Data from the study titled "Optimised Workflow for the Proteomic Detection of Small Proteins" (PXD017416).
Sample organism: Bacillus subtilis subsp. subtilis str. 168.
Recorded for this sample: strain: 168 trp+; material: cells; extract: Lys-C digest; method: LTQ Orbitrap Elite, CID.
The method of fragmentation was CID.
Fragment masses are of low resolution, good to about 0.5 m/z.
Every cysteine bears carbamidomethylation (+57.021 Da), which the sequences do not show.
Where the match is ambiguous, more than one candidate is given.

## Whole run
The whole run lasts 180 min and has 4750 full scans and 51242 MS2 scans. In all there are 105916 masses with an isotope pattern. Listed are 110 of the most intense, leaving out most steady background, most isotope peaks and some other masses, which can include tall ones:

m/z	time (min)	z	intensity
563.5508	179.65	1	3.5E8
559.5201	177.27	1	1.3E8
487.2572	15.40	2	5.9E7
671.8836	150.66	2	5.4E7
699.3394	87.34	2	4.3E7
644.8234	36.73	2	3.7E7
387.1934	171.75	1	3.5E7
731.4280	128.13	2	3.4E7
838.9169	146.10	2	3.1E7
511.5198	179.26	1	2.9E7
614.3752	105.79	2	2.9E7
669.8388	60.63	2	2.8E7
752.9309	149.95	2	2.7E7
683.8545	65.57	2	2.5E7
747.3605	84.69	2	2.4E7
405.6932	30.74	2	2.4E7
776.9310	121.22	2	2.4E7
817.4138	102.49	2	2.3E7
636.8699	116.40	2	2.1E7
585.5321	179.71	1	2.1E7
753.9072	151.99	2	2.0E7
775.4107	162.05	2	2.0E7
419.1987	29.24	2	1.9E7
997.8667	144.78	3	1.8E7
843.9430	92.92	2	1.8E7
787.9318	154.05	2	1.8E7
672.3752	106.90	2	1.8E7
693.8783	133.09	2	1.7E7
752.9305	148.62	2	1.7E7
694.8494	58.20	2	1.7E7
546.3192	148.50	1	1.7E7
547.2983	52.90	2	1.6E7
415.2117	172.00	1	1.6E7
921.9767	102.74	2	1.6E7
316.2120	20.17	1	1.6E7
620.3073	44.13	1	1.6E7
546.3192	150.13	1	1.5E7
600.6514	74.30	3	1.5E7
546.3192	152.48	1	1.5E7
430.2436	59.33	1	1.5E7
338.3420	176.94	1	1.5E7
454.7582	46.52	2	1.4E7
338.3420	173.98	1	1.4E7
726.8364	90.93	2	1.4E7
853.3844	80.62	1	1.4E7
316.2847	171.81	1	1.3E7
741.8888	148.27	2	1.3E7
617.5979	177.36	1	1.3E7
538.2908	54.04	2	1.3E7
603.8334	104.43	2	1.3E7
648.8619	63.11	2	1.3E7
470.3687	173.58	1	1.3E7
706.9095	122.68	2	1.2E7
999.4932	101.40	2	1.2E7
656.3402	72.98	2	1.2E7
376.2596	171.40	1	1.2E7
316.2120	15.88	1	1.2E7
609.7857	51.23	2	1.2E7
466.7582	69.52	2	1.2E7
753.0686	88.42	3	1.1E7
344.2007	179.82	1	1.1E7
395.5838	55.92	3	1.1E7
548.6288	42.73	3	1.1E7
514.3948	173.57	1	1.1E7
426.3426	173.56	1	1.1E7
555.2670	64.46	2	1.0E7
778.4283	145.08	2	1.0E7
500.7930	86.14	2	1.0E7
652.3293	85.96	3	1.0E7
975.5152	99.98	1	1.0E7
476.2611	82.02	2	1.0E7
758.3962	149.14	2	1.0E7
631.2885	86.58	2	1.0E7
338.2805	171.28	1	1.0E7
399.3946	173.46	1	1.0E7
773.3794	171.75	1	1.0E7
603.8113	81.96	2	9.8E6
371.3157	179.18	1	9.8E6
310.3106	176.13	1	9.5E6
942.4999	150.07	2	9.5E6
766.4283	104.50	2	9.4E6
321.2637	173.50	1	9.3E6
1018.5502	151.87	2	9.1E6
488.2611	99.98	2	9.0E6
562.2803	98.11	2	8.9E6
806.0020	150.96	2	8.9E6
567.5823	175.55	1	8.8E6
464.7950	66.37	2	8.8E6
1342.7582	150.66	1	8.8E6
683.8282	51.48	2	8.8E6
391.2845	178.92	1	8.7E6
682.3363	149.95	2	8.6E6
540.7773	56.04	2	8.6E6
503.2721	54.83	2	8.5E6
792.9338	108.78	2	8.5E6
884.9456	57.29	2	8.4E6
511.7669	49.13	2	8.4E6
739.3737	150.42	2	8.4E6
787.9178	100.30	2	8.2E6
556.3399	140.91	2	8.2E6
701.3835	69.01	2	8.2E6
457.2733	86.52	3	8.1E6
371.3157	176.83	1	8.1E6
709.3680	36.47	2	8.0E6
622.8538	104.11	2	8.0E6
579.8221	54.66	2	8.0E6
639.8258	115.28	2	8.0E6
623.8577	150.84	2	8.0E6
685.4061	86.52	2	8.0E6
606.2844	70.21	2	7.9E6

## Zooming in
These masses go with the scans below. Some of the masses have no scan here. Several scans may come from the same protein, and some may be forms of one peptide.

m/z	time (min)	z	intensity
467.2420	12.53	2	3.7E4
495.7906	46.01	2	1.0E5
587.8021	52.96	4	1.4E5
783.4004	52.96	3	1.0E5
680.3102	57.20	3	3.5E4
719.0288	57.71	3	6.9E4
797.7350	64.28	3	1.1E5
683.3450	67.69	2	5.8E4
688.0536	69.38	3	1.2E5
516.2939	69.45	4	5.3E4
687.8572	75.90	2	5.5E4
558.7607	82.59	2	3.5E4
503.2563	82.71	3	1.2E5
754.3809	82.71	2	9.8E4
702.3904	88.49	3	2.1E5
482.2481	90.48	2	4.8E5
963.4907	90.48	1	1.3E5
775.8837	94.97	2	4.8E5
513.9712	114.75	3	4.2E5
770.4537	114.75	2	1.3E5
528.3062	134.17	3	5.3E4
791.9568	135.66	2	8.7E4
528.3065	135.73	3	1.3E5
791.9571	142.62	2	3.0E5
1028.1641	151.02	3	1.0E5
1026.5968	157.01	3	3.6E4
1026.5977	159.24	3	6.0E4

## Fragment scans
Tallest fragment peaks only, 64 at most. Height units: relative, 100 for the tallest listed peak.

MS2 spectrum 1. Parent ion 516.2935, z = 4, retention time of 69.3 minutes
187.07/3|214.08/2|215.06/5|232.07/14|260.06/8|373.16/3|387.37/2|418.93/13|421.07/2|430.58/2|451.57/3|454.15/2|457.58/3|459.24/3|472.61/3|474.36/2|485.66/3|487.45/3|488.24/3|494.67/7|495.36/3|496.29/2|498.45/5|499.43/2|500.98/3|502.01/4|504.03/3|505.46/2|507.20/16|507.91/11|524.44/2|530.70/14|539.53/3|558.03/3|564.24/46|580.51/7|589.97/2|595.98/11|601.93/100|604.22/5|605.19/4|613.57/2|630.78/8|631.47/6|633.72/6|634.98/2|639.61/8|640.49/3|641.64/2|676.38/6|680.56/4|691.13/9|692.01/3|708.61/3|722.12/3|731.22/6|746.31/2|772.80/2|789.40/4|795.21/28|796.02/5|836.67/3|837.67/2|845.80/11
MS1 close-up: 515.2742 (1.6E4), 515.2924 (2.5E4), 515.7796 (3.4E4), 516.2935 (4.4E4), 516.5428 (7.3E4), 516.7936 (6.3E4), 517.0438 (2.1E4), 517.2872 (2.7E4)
Peptide call: CVITGATVTHGEPPRLLLK
ID confidence: confident
Alternatives: -
Protein: ATP-dependent Clp protease ATP-binding subunit ClpX (clpX, P50866)
Peak labels:
  232.07 a(2)
  418.93 y(7)^2+
  530.70 y(15)^3+
  564.24 y(16)^3+ or b(16)^3+
  601.93 y(17)^3+ or b(17)^3+
  630.78 y(11)^2+
  795.21 y(15)^2+
  845.80 b(16)^2+ or y(16)^2+

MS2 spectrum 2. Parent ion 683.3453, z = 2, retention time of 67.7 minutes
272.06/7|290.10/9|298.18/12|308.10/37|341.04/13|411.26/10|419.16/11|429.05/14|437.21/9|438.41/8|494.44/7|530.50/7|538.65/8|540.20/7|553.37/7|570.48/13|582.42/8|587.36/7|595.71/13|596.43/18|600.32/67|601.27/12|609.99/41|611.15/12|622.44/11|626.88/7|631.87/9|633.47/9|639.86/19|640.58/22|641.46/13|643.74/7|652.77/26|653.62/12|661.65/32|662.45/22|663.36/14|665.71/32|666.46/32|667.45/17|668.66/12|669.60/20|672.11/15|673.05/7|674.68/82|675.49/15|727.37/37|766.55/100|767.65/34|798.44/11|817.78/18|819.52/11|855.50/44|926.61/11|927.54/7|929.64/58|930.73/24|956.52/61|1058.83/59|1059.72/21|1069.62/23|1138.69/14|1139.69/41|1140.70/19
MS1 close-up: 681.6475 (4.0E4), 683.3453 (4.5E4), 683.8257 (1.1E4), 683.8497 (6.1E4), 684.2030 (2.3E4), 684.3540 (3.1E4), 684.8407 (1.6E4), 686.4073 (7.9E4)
Peptide call: LIGGVRAVYECE
ID confidence: confident
Alternatives: -
Protein: UPF0340 protein YwlG (ywlG, P39157)
Peak labels:
  308.10 y(2)
  341.04 b(4)
  419.16 y(3)-H2O
  437.21 y(3)
  570.48 y(10)^2+
  582.42 y(4)-H2O
  596.43 b(6)
  600.32 y(4)
  601.27 y(4) M+1
  609.99 b(11)^2+
  626.88 y(11)^2+
  674.68 precursor-H2O^2+
  766.55 b(8)
  767.65 b(8) M+1
  926.61 y(7)
  927.54 y(7) M+1
  929.64 b(9)
  930.73 b(9) M+1
  1058.83 b(10)
  1059.72 b(10) M+1
  1139.69 y(10)
  1140.70 y(10) M+1

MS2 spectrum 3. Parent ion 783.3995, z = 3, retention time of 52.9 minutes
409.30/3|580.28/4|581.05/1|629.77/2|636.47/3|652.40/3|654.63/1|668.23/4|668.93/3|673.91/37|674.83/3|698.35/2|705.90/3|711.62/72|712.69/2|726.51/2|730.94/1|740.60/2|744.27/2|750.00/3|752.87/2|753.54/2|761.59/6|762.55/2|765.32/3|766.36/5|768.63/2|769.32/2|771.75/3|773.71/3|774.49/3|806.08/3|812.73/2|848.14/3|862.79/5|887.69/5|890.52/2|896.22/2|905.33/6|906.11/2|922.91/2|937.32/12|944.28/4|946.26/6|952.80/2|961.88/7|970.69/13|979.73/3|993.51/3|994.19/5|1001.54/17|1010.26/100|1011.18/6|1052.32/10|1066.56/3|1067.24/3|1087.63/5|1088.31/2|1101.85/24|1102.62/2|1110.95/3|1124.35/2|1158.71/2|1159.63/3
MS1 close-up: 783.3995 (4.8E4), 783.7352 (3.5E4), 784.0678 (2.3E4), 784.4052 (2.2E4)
Peptide call: TDIPLNATGERQARETGEYVK
ID confidence: confident
Alternatives: -
Protein: Uncharacterized phosphatase PhoE (phoE, O07617)
Peak labels:
  668.93 y(11)^2+
  673.91 y(18)^3+
  711.62 y(19)^3+
  848.14 y(15)^2+
  970.69 b(18)^2+
  1010.26 y(18)^2+
  1052.32 b(19)^2+ or y(9)
  1066.56 y(19)^2+
  1101.85 b(20)^2+

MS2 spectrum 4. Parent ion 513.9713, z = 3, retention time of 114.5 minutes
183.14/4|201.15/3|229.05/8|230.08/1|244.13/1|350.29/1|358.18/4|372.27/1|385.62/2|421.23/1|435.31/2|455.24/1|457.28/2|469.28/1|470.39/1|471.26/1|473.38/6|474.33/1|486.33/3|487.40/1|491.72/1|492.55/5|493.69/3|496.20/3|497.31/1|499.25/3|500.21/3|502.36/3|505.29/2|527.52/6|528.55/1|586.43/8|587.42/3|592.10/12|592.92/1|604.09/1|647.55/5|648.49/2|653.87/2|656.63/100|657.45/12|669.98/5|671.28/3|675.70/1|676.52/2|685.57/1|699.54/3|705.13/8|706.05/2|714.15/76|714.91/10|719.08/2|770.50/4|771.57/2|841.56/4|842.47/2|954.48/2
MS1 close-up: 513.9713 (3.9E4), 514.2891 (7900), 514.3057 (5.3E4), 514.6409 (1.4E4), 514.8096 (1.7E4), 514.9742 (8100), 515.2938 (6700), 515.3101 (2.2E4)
Peptide call: LDEEALVAILTKPK
ID confidence: confident
Alternatives: -
Protein: ATP-dependent Clp protease ATP-binding subunit ClpX (clpX, P50866)
Peak labels:
  201.15 a(2)
  229.05 b(2)
  358.18 b(3)
  473.38 y(4)
  474.33 y(4) M+1
  527.52 y(10)^2+
  586.43 y(5)
  587.42 y(5) M+1
  592.10 y(11)^2+
  647.55 y(12)-H2O^2+
  656.63 y(12)^2+
  671.28 b(6)
  699.54 y(6)
  714.15 y(13)^2+
  841.56 b(8)
  842.47 b(8) M+1
  954.48 b(9)

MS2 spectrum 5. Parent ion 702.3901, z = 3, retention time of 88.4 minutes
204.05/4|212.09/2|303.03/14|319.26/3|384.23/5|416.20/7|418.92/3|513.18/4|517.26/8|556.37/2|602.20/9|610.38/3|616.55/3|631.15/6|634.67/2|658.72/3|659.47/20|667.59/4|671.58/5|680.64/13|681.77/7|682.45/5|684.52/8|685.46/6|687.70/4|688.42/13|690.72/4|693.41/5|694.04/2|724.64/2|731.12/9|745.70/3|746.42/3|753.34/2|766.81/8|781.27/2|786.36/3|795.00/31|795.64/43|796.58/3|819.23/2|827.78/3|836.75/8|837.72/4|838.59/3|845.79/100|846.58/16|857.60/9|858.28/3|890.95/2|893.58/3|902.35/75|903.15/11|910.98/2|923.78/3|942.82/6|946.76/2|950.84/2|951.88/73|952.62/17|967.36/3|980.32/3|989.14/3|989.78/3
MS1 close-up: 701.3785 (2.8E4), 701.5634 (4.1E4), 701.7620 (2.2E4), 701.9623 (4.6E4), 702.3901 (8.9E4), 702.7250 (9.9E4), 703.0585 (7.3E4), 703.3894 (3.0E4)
Peptide call: [Carbamyl]-CVITGATVTHGEPPRLLLK
ID confidence: fairly confident
Alternatives: -
Protein: ATP-dependent Clp protease ATP-binding subunit ClpX (clpX, P50866)
Peak labels:
  204.05 b(1)
  303.03 b(2)
  416.20 b(3)
  517.26 b(4)
  680.64 y(12)^2+
  731.12 y(13)^2+
  746.42 b(7)
  795.00 y(15)^2+
  836.75 y(7) or y(16)-H2O^2+
  845.79 y(16)^2+
  902.35 y(17)^2+
  951.88 y(18)^2+

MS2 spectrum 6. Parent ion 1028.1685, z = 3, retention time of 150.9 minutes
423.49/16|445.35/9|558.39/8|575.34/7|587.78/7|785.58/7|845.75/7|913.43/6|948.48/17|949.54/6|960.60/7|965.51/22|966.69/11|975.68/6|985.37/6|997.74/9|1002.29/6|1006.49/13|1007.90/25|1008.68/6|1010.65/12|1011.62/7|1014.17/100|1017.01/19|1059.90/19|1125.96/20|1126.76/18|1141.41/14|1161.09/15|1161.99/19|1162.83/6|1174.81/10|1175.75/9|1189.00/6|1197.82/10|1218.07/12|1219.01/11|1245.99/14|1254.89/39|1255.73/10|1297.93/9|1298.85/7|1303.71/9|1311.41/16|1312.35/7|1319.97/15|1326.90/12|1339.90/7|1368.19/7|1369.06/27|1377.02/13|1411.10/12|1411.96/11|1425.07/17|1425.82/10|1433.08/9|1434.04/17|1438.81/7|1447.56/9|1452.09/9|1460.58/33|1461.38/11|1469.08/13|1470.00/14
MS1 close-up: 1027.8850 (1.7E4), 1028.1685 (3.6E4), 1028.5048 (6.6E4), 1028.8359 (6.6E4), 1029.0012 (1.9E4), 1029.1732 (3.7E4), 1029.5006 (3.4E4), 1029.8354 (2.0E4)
Peptide call: [Carbamyl]-RYPDNIYPNMETLEELTDRLMGGLAK
ID confidence: fairly confident
Alternatives: -
Protein: Uncharacterized phosphatase PhoE (phoE, O07617)
Peak labels:
  423.49 y(8)^2+
  445.35 y(5)
  575.34 b(4)
  587.78 y(11)^2+
  948.48 b(7)-NH3
  949.54 b(7)-NH3 M+1
  960.60 y(9)
  965.51 b(7)
  966.69 b(7) M+1
  1059.90 y(19)^2+
  1141.41 y(20)^2+
  1174.81 y(11)
  1197.82 y(21)^2+ or b(19)^2+
  1254.89 y(22)^2+
  1303.71 y(12)
  1319.97 b(21)^2+
  1377.02 b(23)^2+
  1460.58 b(25)-NH3^2+
  1469.08 b(25)^2+

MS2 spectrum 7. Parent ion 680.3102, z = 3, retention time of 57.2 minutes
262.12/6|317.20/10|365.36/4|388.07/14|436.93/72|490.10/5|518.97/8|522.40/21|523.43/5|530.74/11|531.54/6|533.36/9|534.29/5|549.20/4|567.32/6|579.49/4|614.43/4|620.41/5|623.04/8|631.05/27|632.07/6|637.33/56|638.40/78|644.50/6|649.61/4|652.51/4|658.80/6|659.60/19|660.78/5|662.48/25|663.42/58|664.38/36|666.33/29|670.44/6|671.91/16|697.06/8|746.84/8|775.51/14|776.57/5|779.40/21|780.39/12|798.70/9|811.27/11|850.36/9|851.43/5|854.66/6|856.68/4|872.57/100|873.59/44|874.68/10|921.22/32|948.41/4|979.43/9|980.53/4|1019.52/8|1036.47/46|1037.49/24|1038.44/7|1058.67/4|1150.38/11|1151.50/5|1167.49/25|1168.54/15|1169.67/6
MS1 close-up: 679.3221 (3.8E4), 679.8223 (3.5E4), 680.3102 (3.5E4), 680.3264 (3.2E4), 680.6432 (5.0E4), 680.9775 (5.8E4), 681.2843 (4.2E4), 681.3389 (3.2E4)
Peptide call: [Carbamyl]-ERDYGDAEGMPLEERTK
ID confidence: leaning
Alternatives: -
Protein: Uncharacterized phosphatase PhoE (phoE, O07617), if the peptide is right
Peak labels:
  436.93 y(7)^2+
  518.97 b(9)^2+
  530.74 y(9)^2+
  533.36 y(4)
  623.04 y(16)^3+
  631.05 y(11)^2+
  644.50 y(5)-H2O
  662.48 y(5)
  775.51 y(6)
  776.57 y(6) M+1
  779.40 b(6)
  780.39 b(6) M+1
  798.70 y(14)^2+
  850.36 b(7)
  851.43 b(7) M+1
  872.57 y(7)
  873.59 y(7) M+1
  979.43 b(8)
  980.53 b(8) M+1
  1036.47 b(9)
  1037.49 b(9) M+1
  1167.49 b(10)
  1168.54 b(10) M+1

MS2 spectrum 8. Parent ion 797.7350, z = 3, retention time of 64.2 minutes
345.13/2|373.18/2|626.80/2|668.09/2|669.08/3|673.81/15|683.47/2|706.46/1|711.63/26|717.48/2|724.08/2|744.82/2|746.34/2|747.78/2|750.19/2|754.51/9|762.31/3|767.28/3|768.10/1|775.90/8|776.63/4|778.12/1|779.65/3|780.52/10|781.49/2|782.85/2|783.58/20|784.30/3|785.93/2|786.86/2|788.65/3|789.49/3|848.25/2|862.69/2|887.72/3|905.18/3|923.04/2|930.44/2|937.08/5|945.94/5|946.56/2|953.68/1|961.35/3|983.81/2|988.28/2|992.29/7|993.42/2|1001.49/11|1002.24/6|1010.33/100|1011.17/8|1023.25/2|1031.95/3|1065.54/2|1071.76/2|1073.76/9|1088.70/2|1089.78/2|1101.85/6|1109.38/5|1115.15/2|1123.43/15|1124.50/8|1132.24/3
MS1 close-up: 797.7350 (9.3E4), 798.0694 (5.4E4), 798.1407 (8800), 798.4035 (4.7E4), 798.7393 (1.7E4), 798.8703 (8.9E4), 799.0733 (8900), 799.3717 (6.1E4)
Compared with scan 3, the neutral mass is about 43.01 Da heavier. The peaks in common include that scan's y(11)^2+, y(18)^2+, y(18)^3+ and y(19)^3+. Moved by the same mass, divided by the ion's charge: scan 3's b(20)^2+ to 1123.43.
Peptide call: [Carbamyl]-TDIPLNATGERQARETGEYVK
ID confidence: fairly confident
Alternatives: -
Protein: Uncharacterized phosphatase PhoE (phoE, O07617)
Peak labels:
  345.13 a(3)
  373.18 b(3)
  669.08 y(11)^2+
  673.81 y(18)^3+
  711.63 y(19)^3+
  905.18 y(16)^2+
  1001.49 y(18)-NH3^2+ or y(18)-H2O^2+
  1010.33 y(18)^2+
  1073.76 b(19)^2+
  1123.43 b(20)^2+

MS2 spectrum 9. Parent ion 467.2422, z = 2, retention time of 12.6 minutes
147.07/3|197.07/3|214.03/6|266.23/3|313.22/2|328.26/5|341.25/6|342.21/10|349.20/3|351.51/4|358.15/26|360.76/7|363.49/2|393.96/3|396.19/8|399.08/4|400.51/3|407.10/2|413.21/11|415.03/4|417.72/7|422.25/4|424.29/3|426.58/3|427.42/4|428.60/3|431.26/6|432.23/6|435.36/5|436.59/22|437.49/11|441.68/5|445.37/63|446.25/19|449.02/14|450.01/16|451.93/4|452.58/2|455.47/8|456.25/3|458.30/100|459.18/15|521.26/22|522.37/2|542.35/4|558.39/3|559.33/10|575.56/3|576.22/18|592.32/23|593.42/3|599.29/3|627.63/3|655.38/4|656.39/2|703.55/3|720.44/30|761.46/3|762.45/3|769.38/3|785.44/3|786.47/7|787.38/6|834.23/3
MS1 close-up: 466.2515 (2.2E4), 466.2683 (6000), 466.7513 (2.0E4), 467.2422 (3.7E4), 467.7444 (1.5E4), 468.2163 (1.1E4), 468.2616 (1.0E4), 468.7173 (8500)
Peptide call: VNQAYPNK
ID confidence: confident
Alternatives: -
Protein: Uncharacterized phosphatase PhoE (phoE, O07617)
Peak labels:
  147.07 y(1)
  197.07 b(2)-NH3
  214.03 b(2)
  341.25 y(3)-NH3
  342.21 b(3)
  358.15 y(3)
  396.19 b(4)-NH3
  413.21 b(4)
  458.30 precursor-H2O^2+
  521.26 y(4)
  522.37 y(4) M+1
  559.33 b(5)-NH3
  576.22 b(5)
  592.32 y(5)
  593.42 y(5) M+1
  655.38 b(6)-H2O
  720.44 y(6)
  769.38 b(7)-H2O
  787.38 b(7)

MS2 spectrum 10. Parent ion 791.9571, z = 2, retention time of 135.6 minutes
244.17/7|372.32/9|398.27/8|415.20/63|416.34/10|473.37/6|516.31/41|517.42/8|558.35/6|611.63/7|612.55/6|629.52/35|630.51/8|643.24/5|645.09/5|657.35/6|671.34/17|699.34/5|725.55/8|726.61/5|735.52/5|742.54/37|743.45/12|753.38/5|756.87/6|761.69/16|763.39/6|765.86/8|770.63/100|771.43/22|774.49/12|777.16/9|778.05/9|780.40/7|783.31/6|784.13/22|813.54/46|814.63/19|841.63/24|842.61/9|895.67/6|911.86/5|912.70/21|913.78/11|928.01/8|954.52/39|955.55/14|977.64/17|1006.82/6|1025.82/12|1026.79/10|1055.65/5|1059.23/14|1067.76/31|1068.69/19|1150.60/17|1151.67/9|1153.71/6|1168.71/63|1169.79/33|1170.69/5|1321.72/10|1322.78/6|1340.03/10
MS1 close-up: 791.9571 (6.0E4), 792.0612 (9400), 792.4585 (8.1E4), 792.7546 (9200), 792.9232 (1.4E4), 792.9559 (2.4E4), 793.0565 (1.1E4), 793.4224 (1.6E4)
Compared with scan 4, the neutral mass is about 43.01 Da heavier. The peaks in common include scan 4's b(6), b(8) and b(9). Shifted by that mass, divided by the ion's charge: that scan's y(4) to 516.31, y(5) to 629.52, y(6) to 742.54, y(13)^2+ to 735.52.
Peptide call: LDEEALVAILTK[Carbamyl]PK
ID confidence: fairly confident
Alternatives: -
Protein: ATP-dependent Clp protease ATP-binding subunit ClpX (clpX, P50866)
Peak labels:
  244.17 y(2)
  415.20 y(3)
  416.34 y(3) M+1
  516.31 y(4)
  517.42 y(4) M+1
  558.35 b(5)
  629.52 y(5)
  630.51 y(5) M+1
  643.24 a(6)
  671.34 b(6)
  725.55 y(6)-NH3
  735.52 y(13)^2+
  742.54 y(6)
  743.45 y(6) M+1
  770.63 b(7)
  813.54 y(7)
  814.63 y(7) M+1
  841.63 b(8)
  842.61 b(8) M+1
  895.67 y(8)-NH3
  912.70 y(8)
  913.78 y(8) M+1
  954.52 b(9)
  955.55 b(9) M+1
  1025.82 y(9)
  1026.79 y(9) M+1
  1067.76 b(10)
  1068.69 b(10) M+1
  1150.60 b(11)-H2O
  1151.67 b(11)-H2O M+1
  1168.71 b(11)
  1169.79 b(11) M+1
  1321.72 b(12)-H2O
  1340.03 b(12)

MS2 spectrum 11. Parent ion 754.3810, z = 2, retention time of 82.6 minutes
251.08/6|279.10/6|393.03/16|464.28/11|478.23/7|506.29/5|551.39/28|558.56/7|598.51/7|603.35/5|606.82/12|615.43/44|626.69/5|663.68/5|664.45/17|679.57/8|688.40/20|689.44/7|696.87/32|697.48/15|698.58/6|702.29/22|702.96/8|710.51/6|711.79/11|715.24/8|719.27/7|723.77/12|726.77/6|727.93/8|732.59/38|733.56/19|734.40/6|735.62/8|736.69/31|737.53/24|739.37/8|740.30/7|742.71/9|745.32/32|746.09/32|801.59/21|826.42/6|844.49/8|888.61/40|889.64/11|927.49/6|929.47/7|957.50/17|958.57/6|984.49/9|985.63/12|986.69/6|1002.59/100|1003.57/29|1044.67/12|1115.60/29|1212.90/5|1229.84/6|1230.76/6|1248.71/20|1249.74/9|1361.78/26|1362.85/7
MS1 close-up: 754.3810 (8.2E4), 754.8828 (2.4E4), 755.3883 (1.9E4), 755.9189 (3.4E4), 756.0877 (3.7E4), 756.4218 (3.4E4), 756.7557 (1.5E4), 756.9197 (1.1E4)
Peptide call: DYNINSHLSGFIK
ID confidence: confident
Alternatives: -
Protein: Uncharacterized phosphatase PhoE (phoE, O07617)
Peak labels:
  251.08 a(2)
  279.10 b(2)
  393.03 b(3)
  464.28 y(4)
  478.23 a(4)
  506.29 b(4)
  551.39 y(5)
  558.56 y(10)^2+
  603.35 b(5)-NH3
  615.43 y(11)^2+
  664.45 y(6)
  696.87 y(12)^2+
  745.32 precursor-H2O^2+
  801.59 y(7)
  826.42 b(7)-H2O
  844.49 b(7)
  888.61 y(8)
  889.64 y(8) M+1
  929.47 a(8)
  957.50 b(8)
  958.57 b(8) M+1
  985.63 y(9)-NH3
  986.69 y(9)-NH3 M+1
  1002.59 y(9)
  1003.57 y(9) M+1
  1044.67 b(9)
  1115.60 y(10)
  1229.84 y(11)
  1230.76 b(11)-H2O
  1248.71 b(11)
  1249.74 b(11) M+1
  1361.78 b(12)
  1362.85 b(12) M+1

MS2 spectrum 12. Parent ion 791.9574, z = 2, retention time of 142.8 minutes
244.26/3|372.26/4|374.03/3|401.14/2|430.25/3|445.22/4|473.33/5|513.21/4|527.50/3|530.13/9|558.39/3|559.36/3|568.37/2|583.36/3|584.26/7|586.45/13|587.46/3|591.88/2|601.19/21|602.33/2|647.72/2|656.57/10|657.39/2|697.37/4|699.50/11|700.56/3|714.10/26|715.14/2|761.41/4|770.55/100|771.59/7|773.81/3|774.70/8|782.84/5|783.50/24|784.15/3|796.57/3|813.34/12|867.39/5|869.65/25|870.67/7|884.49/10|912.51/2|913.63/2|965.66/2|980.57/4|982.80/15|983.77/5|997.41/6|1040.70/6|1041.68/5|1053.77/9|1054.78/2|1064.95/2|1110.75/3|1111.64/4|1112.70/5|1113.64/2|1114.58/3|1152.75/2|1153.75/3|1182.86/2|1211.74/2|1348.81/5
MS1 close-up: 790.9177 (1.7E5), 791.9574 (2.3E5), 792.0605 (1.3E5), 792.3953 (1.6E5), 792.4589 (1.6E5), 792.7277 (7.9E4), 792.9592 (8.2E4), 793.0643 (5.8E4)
Against scan 4, the neutral mass is about 43.01 Da heavier. Shared peaks include that scan's y(4), y(5), y(6), y(10)^2+, y(11)^2+, y(12)^2+ and y(13)^2+. Moved by the same mass: scan 4's b(3) to 401.14, b(8) to 884.49, b(9) to 997.41.
Peptide call: [Carbamyl]-LDEEALVAILTKPK
ID confidence: leaning
Alternatives: -
Protein: ATP-dependent Clp protease ATP-binding subunit ClpX (clpX, P50866), if the peptide is right
Peak labels:
  372.26 y(3)
  401.14 b(3)
  473.33 y(4)
  527.50 y(10)^2+
  530.13 b(4)
  568.37 y(5)-H2O
  586.45 y(5)
  587.46 y(5) M+1
  591.88 y(11)^2+
  601.19 b(5)
  602.33 b(5) M+1
  656.57 y(12)^2+
  699.50 y(6)
  700.56 y(6) M+1
  714.10 y(13)^2+
  770.55 y(7)
  771.59 y(7) M+1
  813.34 b(7)
  869.65 y(8)
  870.67 y(8) M+1
  884.49 b(8)
  965.66 y(9)-NH3
  982.80 y(9)
  983.77 y(9) M+1
  997.41 b(9)
  1053.77 y(10)
  1054.78 y(10) M+1
  1110.75 b(10)
  1182.86 y(11)
  1211.74 b(11)

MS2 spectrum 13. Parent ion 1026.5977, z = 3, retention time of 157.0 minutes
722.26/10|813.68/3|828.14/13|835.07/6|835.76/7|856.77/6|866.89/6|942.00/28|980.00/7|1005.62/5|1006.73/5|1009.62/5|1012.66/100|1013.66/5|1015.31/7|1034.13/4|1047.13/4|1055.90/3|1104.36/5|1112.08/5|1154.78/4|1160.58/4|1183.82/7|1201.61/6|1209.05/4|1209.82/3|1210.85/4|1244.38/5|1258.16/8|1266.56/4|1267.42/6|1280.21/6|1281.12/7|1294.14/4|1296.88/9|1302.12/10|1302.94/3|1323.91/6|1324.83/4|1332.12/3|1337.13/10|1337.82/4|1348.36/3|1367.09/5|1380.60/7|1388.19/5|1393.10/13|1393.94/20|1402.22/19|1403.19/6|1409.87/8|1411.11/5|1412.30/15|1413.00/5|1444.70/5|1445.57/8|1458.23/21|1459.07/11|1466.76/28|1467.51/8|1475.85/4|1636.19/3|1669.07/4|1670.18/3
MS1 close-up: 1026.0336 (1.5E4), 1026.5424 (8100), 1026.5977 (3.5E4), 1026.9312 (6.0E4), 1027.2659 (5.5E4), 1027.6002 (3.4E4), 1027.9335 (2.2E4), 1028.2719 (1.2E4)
Peptide call: [Carbamyl]-VLPEDLLRFGLIPEFIGRLPVIASLEK
ID confidence: leaning
Alternatives: -
Protein: ATP-dependent Clp protease ATP-binding subunit ClpX (clpX, P50866), if the peptide is right
Peak labels:
  722.26 y(13)^2+
  828.14 y(22)^3+
  835.07 y(15)^2+
  856.77 y(8)
  942.00 y(25)^3+
  1183.82 b(10)
  1266.56 b(22)^2+
  1296.88 b(11)
  1302.12 b(23)^2+
  1393.10 b(25)-H2O^2+ or b(12)-NH3
  1402.22 b(25)^2+
  1409.87 b(12)
  1412.30 y(25)^2+
  1466.76 b(26)^2+
  1636.19 b(14)
  1669.07 y(15)
  1670.18 y(15) M+1

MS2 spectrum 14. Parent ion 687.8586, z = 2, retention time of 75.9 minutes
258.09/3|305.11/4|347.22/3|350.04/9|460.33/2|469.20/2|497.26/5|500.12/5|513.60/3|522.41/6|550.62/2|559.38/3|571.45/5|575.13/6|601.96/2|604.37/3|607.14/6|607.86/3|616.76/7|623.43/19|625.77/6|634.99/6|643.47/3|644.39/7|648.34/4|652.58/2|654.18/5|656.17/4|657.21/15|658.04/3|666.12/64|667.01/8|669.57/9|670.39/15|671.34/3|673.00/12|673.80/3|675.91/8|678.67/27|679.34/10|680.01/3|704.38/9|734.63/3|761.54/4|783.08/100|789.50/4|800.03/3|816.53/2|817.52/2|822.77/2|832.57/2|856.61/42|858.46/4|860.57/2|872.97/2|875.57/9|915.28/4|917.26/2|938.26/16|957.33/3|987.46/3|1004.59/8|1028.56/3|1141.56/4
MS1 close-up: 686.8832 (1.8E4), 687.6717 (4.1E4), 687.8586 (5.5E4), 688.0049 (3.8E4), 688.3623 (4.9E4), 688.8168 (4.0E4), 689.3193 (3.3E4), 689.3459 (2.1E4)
Peptide call: AADLEK[Carbamyl]EDLLSK
ID confidence: fairly confident
Alternatives: -
Protein: ATP-dependent Clp protease ATP-binding subunit ClpX (clpX, P50866)
Peak labels:
  258.09 b(3)
  347.22 y(3)
  460.33 y(4)
  500.12 b(5)
  678.67 precursor-H2O^2+
  704.38 y(6)
  858.46 y(7)-NH3
  875.57 y(7)
  915.28 b(8)
  987.46 y(8)-NH3
  1004.59 y(8)
  1028.56 b(9)
  1141.56 b(10)

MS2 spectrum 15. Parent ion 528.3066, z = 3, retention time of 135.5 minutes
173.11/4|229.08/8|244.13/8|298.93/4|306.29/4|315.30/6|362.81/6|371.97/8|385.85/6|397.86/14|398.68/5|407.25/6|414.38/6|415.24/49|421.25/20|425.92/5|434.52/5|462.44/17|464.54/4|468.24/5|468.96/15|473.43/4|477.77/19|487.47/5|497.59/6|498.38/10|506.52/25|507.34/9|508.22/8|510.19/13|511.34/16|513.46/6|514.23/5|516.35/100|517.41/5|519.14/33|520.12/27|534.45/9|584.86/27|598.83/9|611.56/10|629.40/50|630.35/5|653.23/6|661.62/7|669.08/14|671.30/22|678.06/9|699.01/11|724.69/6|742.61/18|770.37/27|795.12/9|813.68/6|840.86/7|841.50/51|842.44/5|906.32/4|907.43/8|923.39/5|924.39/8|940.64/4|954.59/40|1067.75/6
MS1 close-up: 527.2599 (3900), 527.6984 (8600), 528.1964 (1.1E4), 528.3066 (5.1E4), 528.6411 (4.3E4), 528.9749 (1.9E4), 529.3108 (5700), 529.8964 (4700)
The same neutral mass as scan 10, in a different charge state and at about the same time. Recurring here: that scan's b(9), b(10), y(2), y(3), y(4), y(5), y(6) and y(7).
Peptide call: LDEEALVAILTK[Carbamyl]PK
ID confidence: fairly confident
Alternatives: -
Protein: ATP-dependent Clp protease ATP-binding subunit ClpX (clpX, P50866)
Peak labels:
  229.08 b(2)
  244.13 y(2)
  315.30 y(5)^2+
  385.85 b(7)^2+
  407.25 y(7)^2+
  415.24 y(3)
  421.25 b(8)^2+
  468.96 b(9)-H2O^2+
  477.77 b(9)^2+
  498.38 y(4)-H2O
  513.46 y(9)^2+
  516.35 y(4)
  517.41 y(4) M+1
  534.45 b(10)^2+
  584.86 b(11)^2+
  629.40 y(5)
  630.35 y(5) M+1
  653.23 b(6)-H2O
  669.08 y(12)-H2O^2+
  671.30 b(6)
  678.06 y(12)^2+
  742.61 y(6)
  770.37 b(7)
  813.68 y(7)
  841.50 b(8)
  842.44 b(8) M+1
  954.59 b(9)
  1067.75 b(10)

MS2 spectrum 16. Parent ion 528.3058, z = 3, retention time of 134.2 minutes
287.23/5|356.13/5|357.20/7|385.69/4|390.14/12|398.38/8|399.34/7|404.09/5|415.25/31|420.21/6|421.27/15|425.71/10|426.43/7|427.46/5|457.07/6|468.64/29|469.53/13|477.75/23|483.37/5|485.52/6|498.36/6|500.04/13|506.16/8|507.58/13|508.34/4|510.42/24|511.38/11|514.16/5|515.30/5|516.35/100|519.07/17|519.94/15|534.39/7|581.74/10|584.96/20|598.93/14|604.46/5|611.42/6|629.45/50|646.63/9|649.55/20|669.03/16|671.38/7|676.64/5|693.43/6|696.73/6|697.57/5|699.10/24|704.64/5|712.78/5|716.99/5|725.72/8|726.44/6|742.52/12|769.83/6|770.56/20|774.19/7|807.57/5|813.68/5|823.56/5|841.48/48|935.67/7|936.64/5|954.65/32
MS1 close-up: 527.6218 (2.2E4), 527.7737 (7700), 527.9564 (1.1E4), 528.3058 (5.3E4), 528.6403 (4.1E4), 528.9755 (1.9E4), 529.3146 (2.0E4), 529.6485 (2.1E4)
Peptide call: unassigned

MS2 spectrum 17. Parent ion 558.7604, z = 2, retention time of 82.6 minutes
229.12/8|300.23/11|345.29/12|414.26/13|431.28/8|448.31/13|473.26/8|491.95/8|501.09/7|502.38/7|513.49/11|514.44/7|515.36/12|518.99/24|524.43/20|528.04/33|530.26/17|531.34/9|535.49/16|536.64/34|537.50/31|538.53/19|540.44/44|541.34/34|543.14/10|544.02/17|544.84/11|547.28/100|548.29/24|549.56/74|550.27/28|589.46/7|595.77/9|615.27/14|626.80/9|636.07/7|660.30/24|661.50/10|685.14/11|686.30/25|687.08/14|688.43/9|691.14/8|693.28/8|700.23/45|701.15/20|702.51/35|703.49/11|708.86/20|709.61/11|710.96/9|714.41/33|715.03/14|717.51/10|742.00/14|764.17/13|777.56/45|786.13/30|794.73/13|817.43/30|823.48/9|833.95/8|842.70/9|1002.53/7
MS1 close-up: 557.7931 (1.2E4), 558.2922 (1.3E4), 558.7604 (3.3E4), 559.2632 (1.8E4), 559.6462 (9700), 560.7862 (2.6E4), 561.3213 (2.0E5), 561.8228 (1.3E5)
Peptide call: [Carbamyl]-AGGAMASYAFK
ID confidence: fairly confident
Alternatives: -
Protein: UPF0340 protein YwlG (ywlG, P39157)
Peak labels:
  229.12 b(3)
  300.23 b(4)
  431.28 b(5)
  473.26 y(9)^2+
  528.04 y(4)
  549.56 precursor-H2O^2+
  615.27 y(5)
  686.30 y(6)
  817.43 y(7)
  823.48 b(9)
  1002.53 y(10)

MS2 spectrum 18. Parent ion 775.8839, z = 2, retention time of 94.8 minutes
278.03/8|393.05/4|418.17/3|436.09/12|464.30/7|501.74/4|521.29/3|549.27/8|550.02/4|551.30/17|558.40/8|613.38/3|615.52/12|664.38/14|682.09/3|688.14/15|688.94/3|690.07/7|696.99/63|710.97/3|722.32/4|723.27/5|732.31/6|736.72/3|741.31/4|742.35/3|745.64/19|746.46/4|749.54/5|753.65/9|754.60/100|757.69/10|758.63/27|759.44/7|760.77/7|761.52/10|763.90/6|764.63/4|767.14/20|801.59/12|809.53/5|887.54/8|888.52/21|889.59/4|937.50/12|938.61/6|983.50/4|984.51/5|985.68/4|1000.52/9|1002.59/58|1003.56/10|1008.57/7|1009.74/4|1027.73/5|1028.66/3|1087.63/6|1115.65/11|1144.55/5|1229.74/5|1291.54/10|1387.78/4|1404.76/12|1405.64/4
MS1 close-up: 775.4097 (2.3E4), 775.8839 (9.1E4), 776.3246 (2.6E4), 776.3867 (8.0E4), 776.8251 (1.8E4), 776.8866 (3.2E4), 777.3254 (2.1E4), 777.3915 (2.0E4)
Compared with scan 11, the neutral mass is about 43.01 Da heavier. Shared peaks include scan 11's y(7), y(8), y(9), y(10), y(10)^2+, y(11), y(11)^2+ and y(12)^2+. Moved by the same mass: scan 11's b(3) to 436.09, b(4) to 549.27, b(7) to 887.54, b(8) to 1000.52, b(9) to 1087.63.
Peptide call: [Carbamyl]-DYNINSHLSGFIK
ID confidence: fairly confident
Alternatives: -
Protein: Uncharacterized phosphatase PhoE (phoE, O07617)
Peak labels:
  418.17 b(3)-H2O
  436.09 b(3)
  464.30 y(4)
  521.29 a(4)
  549.27 b(4)
  551.30 y(5)
  558.40 y(10)^2+
  615.52 y(11)^2+
  664.38 y(6)
  688.14 y(12)-H2O^2+
  696.99 y(12)^2+
  722.32 a(6)
  732.31 b(6)-H2O
  767.14 precursor-H2O^2+
  801.59 y(7)
  887.54 b(7)
  888.52 y(8)
  889.59 y(8) M+1
  983.50 b(8)-NH3
  984.51 y(9)-H2O
  1000.52 b(8)
  1002.59 y(9)
  1003.56 y(9) M+1
  1087.63 b(9)
  1115.65 y(10)
  1144.55 b(10)
  1229.74 y(11)
  1291.54 b(11)
  1387.78 b(12)-NH3
  1404.76 b(12)
  1405.64 b(12) M+1

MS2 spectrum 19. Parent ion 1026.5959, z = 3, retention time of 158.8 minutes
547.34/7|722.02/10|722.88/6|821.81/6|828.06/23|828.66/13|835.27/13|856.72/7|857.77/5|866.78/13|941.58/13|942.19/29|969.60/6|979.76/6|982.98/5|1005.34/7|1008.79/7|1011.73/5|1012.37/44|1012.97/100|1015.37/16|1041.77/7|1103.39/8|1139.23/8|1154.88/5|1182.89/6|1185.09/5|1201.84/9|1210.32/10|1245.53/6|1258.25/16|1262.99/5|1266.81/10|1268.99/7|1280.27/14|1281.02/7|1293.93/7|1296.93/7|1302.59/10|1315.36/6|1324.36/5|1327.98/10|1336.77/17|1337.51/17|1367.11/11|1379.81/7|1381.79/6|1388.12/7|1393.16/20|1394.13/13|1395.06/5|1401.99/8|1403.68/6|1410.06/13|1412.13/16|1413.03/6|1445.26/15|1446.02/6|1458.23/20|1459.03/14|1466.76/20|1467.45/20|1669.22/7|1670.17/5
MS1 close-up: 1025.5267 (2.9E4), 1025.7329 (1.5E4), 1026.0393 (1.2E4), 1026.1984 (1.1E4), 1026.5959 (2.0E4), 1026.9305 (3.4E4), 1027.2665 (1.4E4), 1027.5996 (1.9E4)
Peptide call: [Carbamyl]-VLPEDLLRFGLIPEFIGRLPVIASLEK
ID confidence: doubtful
Alternatives: -
Protein: ATP-dependent Clp protease ATP-binding subunit ClpX (clpX, P50866), if the peptide is right
Peak labels:
  547.34 y(5)
  722.02 y(13)^2+
  828.06 y(22)^3+
  835.27 y(15)^2+
  941.58 y(25)^3+
  969.60 y(9)
  1182.89 y(11)
  1381.79 a(12)
  1393.16 b(25)-H2O^2+ or b(25)-NH3^2+
  1401.99 b(25)^2+
  1410.06 b(12)
  1412.13 y(25)^2+
  1466.76 b(26)^2+

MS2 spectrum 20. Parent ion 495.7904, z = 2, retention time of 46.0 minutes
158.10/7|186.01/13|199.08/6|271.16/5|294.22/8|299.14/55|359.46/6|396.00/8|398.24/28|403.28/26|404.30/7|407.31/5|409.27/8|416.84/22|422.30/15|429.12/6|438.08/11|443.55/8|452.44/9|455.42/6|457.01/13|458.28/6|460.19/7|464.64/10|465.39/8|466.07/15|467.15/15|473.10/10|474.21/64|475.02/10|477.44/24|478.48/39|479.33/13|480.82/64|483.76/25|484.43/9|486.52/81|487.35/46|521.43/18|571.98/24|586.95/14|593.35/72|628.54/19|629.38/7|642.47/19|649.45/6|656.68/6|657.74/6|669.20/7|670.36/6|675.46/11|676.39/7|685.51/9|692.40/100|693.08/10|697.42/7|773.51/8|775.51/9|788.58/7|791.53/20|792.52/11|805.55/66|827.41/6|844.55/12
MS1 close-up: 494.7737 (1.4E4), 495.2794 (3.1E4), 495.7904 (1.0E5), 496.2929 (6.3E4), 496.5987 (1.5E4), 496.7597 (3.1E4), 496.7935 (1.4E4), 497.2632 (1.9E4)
Peptide call: NALVK[Carbamyl]QFK
ID confidence: fairly confident
Alternatives: -
Protein: ATP-dependent Clp protease ATP-binding subunit ClpX (clpX, P50866)
Peak labels:
  158.10 a(2)
  186.01 b(2)
  271.16 a(3)
  294.22 y(2)
  299.14 b(3)
  398.24 b(4)
  403.28 y(6)^2+
  422.30 y(3)
  486.52 precursor-H2O^2+
  593.35 y(4)
  692.40 y(5)
  697.42 b(6)
  805.55 y(6)
  827.41 b(7)-NH3
  844.55 b(7)

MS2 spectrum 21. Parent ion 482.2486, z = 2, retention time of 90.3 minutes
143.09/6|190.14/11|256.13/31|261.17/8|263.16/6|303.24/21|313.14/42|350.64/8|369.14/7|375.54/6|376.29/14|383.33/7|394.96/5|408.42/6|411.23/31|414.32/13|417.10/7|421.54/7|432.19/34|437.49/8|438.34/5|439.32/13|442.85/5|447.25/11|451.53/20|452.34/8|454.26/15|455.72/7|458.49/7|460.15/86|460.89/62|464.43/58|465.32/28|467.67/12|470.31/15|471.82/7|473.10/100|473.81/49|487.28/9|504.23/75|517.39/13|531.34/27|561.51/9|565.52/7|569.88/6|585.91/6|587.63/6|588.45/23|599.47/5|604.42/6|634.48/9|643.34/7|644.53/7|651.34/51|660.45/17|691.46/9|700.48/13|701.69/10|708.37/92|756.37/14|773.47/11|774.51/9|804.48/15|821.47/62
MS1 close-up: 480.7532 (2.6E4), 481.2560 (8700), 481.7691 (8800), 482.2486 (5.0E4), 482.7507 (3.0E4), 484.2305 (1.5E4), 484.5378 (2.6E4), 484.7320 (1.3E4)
Peptide call: [Carbamyl]-VIGFGADNK
ID confidence: fairly confident
Alternatives: -
Protein: ATP-dependent Clp protease ATP-binding subunit ClpX (clpX, P50866)
Peak labels:
  143.09 b(1)
  256.13 b(2)
  261.17 y(2)
  313.14 b(3)
  376.29 y(3)
  411.23 y(8)^2+
  447.25 y(4)
  460.15 b(4)
  473.10 precursor-H2O^2+
  487.28 y(5)-NH3
  504.23 y(5)
  517.39 b(5)
  588.45 b(6)
  651.34 y(6)
  708.37 y(7)
  804.48 y(8)-NH3
  821.47 y(8)

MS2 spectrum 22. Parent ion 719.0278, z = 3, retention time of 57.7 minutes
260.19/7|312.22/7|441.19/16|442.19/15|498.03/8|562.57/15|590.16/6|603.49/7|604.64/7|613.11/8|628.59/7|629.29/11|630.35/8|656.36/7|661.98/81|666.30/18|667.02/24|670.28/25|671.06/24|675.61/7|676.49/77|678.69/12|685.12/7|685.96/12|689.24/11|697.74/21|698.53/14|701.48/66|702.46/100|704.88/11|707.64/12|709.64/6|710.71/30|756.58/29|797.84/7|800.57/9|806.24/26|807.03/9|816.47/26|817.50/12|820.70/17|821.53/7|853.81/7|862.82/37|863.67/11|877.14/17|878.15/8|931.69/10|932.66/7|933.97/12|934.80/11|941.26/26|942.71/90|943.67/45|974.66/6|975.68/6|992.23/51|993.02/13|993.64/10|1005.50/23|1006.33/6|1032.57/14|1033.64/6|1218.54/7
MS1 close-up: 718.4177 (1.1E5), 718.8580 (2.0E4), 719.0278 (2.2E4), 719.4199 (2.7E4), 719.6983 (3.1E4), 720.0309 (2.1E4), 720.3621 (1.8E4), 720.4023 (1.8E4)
Peptide call: TAVCLVRHGETDWNLQQK
ID confidence: confident
Alternatives: -
Protein: Uncharacterized phosphatase PhoE (phoE, O07617)
Peak labels:
  498.03 b(9)^2+
  562.57 b(10)^2+
  613.11 b(11)^2+
  678.69 y(11)^2+
  756.58 y(12)^2+
  800.57 b(7)
  806.24 y(13)^2+
  816.47 y(6)
  817.50 y(6) M+1
  820.70 b(14)^2+
  862.82 y(14)^2+
  877.14 b(15)^2+
  941.26 b(16)^2+
  942.71 y(15)^2+
  992.23 y(16)^2+
  1032.57 y(8)
  1033.64 y(8) M+1
  1218.54 y(10)

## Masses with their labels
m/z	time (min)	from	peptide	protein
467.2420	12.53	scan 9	VNQAYPNK	phoE
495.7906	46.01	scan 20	NALVK[Carbamyl]QFK	clpX
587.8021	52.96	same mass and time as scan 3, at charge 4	TDIPLNATGERQARETGEYVK	phoE
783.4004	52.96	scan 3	TDIPLNATGERQARETGEYVK	phoE
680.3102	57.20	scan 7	[Carbamyl]-ERDYGDAEGMPLEERTK (uncertain)	phoE, if the peptide is right
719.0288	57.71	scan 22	TAVCLVRHGETDWNLQQK	phoE
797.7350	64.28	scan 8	[Carbamyl]-TDIPLNATGERQARETGEYVK	phoE
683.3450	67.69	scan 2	LIGGVRAVYECE	ywlG
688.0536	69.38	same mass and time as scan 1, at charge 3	CVITGATVTHGEPPRLLLK	clpX
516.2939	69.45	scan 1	CVITGATVTHGEPPRLLLK	clpX
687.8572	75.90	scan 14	AADLEK[Carbamyl]EDLLSK	clpX
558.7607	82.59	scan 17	[Carbamyl]-AGGAMASYAFK	ywlG
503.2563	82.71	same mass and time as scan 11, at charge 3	DYNINSHLSGFIK	phoE
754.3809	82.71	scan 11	DYNINSHLSGFIK	phoE
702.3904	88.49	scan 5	[Carbamyl]-CVITGATVTHGEPPRLLLK	clpX
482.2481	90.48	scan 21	[Carbamyl]-VIGFGADNK	clpX
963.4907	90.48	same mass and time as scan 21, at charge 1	[Carbamyl]-VIGFGADNK	clpX
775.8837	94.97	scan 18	[Carbamyl]-DYNINSHLSGFIK	phoE
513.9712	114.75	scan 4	LDEEALVAILTKPK	clpX
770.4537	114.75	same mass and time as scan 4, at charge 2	LDEEALVAILTKPK	clpX
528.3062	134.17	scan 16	unlabelled	-
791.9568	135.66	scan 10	LDEEALVAILTK[Carbamyl]PK	clpX
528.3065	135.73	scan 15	LDEEALVAILTK[Carbamyl]PK	clpX
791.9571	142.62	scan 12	[Carbamyl]-LDEEALVAILTKPK (uncertain)	clpX, if the peptide is right
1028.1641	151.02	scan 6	[Carbamyl]-RYPDNIYPNMETLEELTDRLMGGLAK	phoE
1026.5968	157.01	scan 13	[Carbamyl]-VLPEDLLRFGLIPEFIGRLPVIASLEK (uncertain)	clpX, if the peptide is right
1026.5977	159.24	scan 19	[Carbamyl]-VLPEDLLRFGLIPEFIGRLPVIASLEK (only a guess)	clpX, if the peptide is right

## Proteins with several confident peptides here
- Scans 1, 4, 5, 10, 14, 15, 20 and 21: 5 peptides of ATP-dependent Clp protease ATP-binding subunit ClpX (clpX, P50866). These scans cover residues 263-283, 311-332 and 390-408 of its 420 residues. Scans 12, 13 and 19 may belong here too.
- Scans 2 and 17: 2 peptides of UPF0340 protein YwlG (ywlG, P39157). These scans cover residues 103-113 and 169-180 of its 180 residues.
- Scans 3, 6, 8, 9, 11, 18 and 22: 5 peptides of Uncharacterized phosphatase PhoE (phoE, O07617). These scans cover residues 2-19, 24-44, 99-132 and 181-193 of its 193 residues. Scan 7 may belong here too.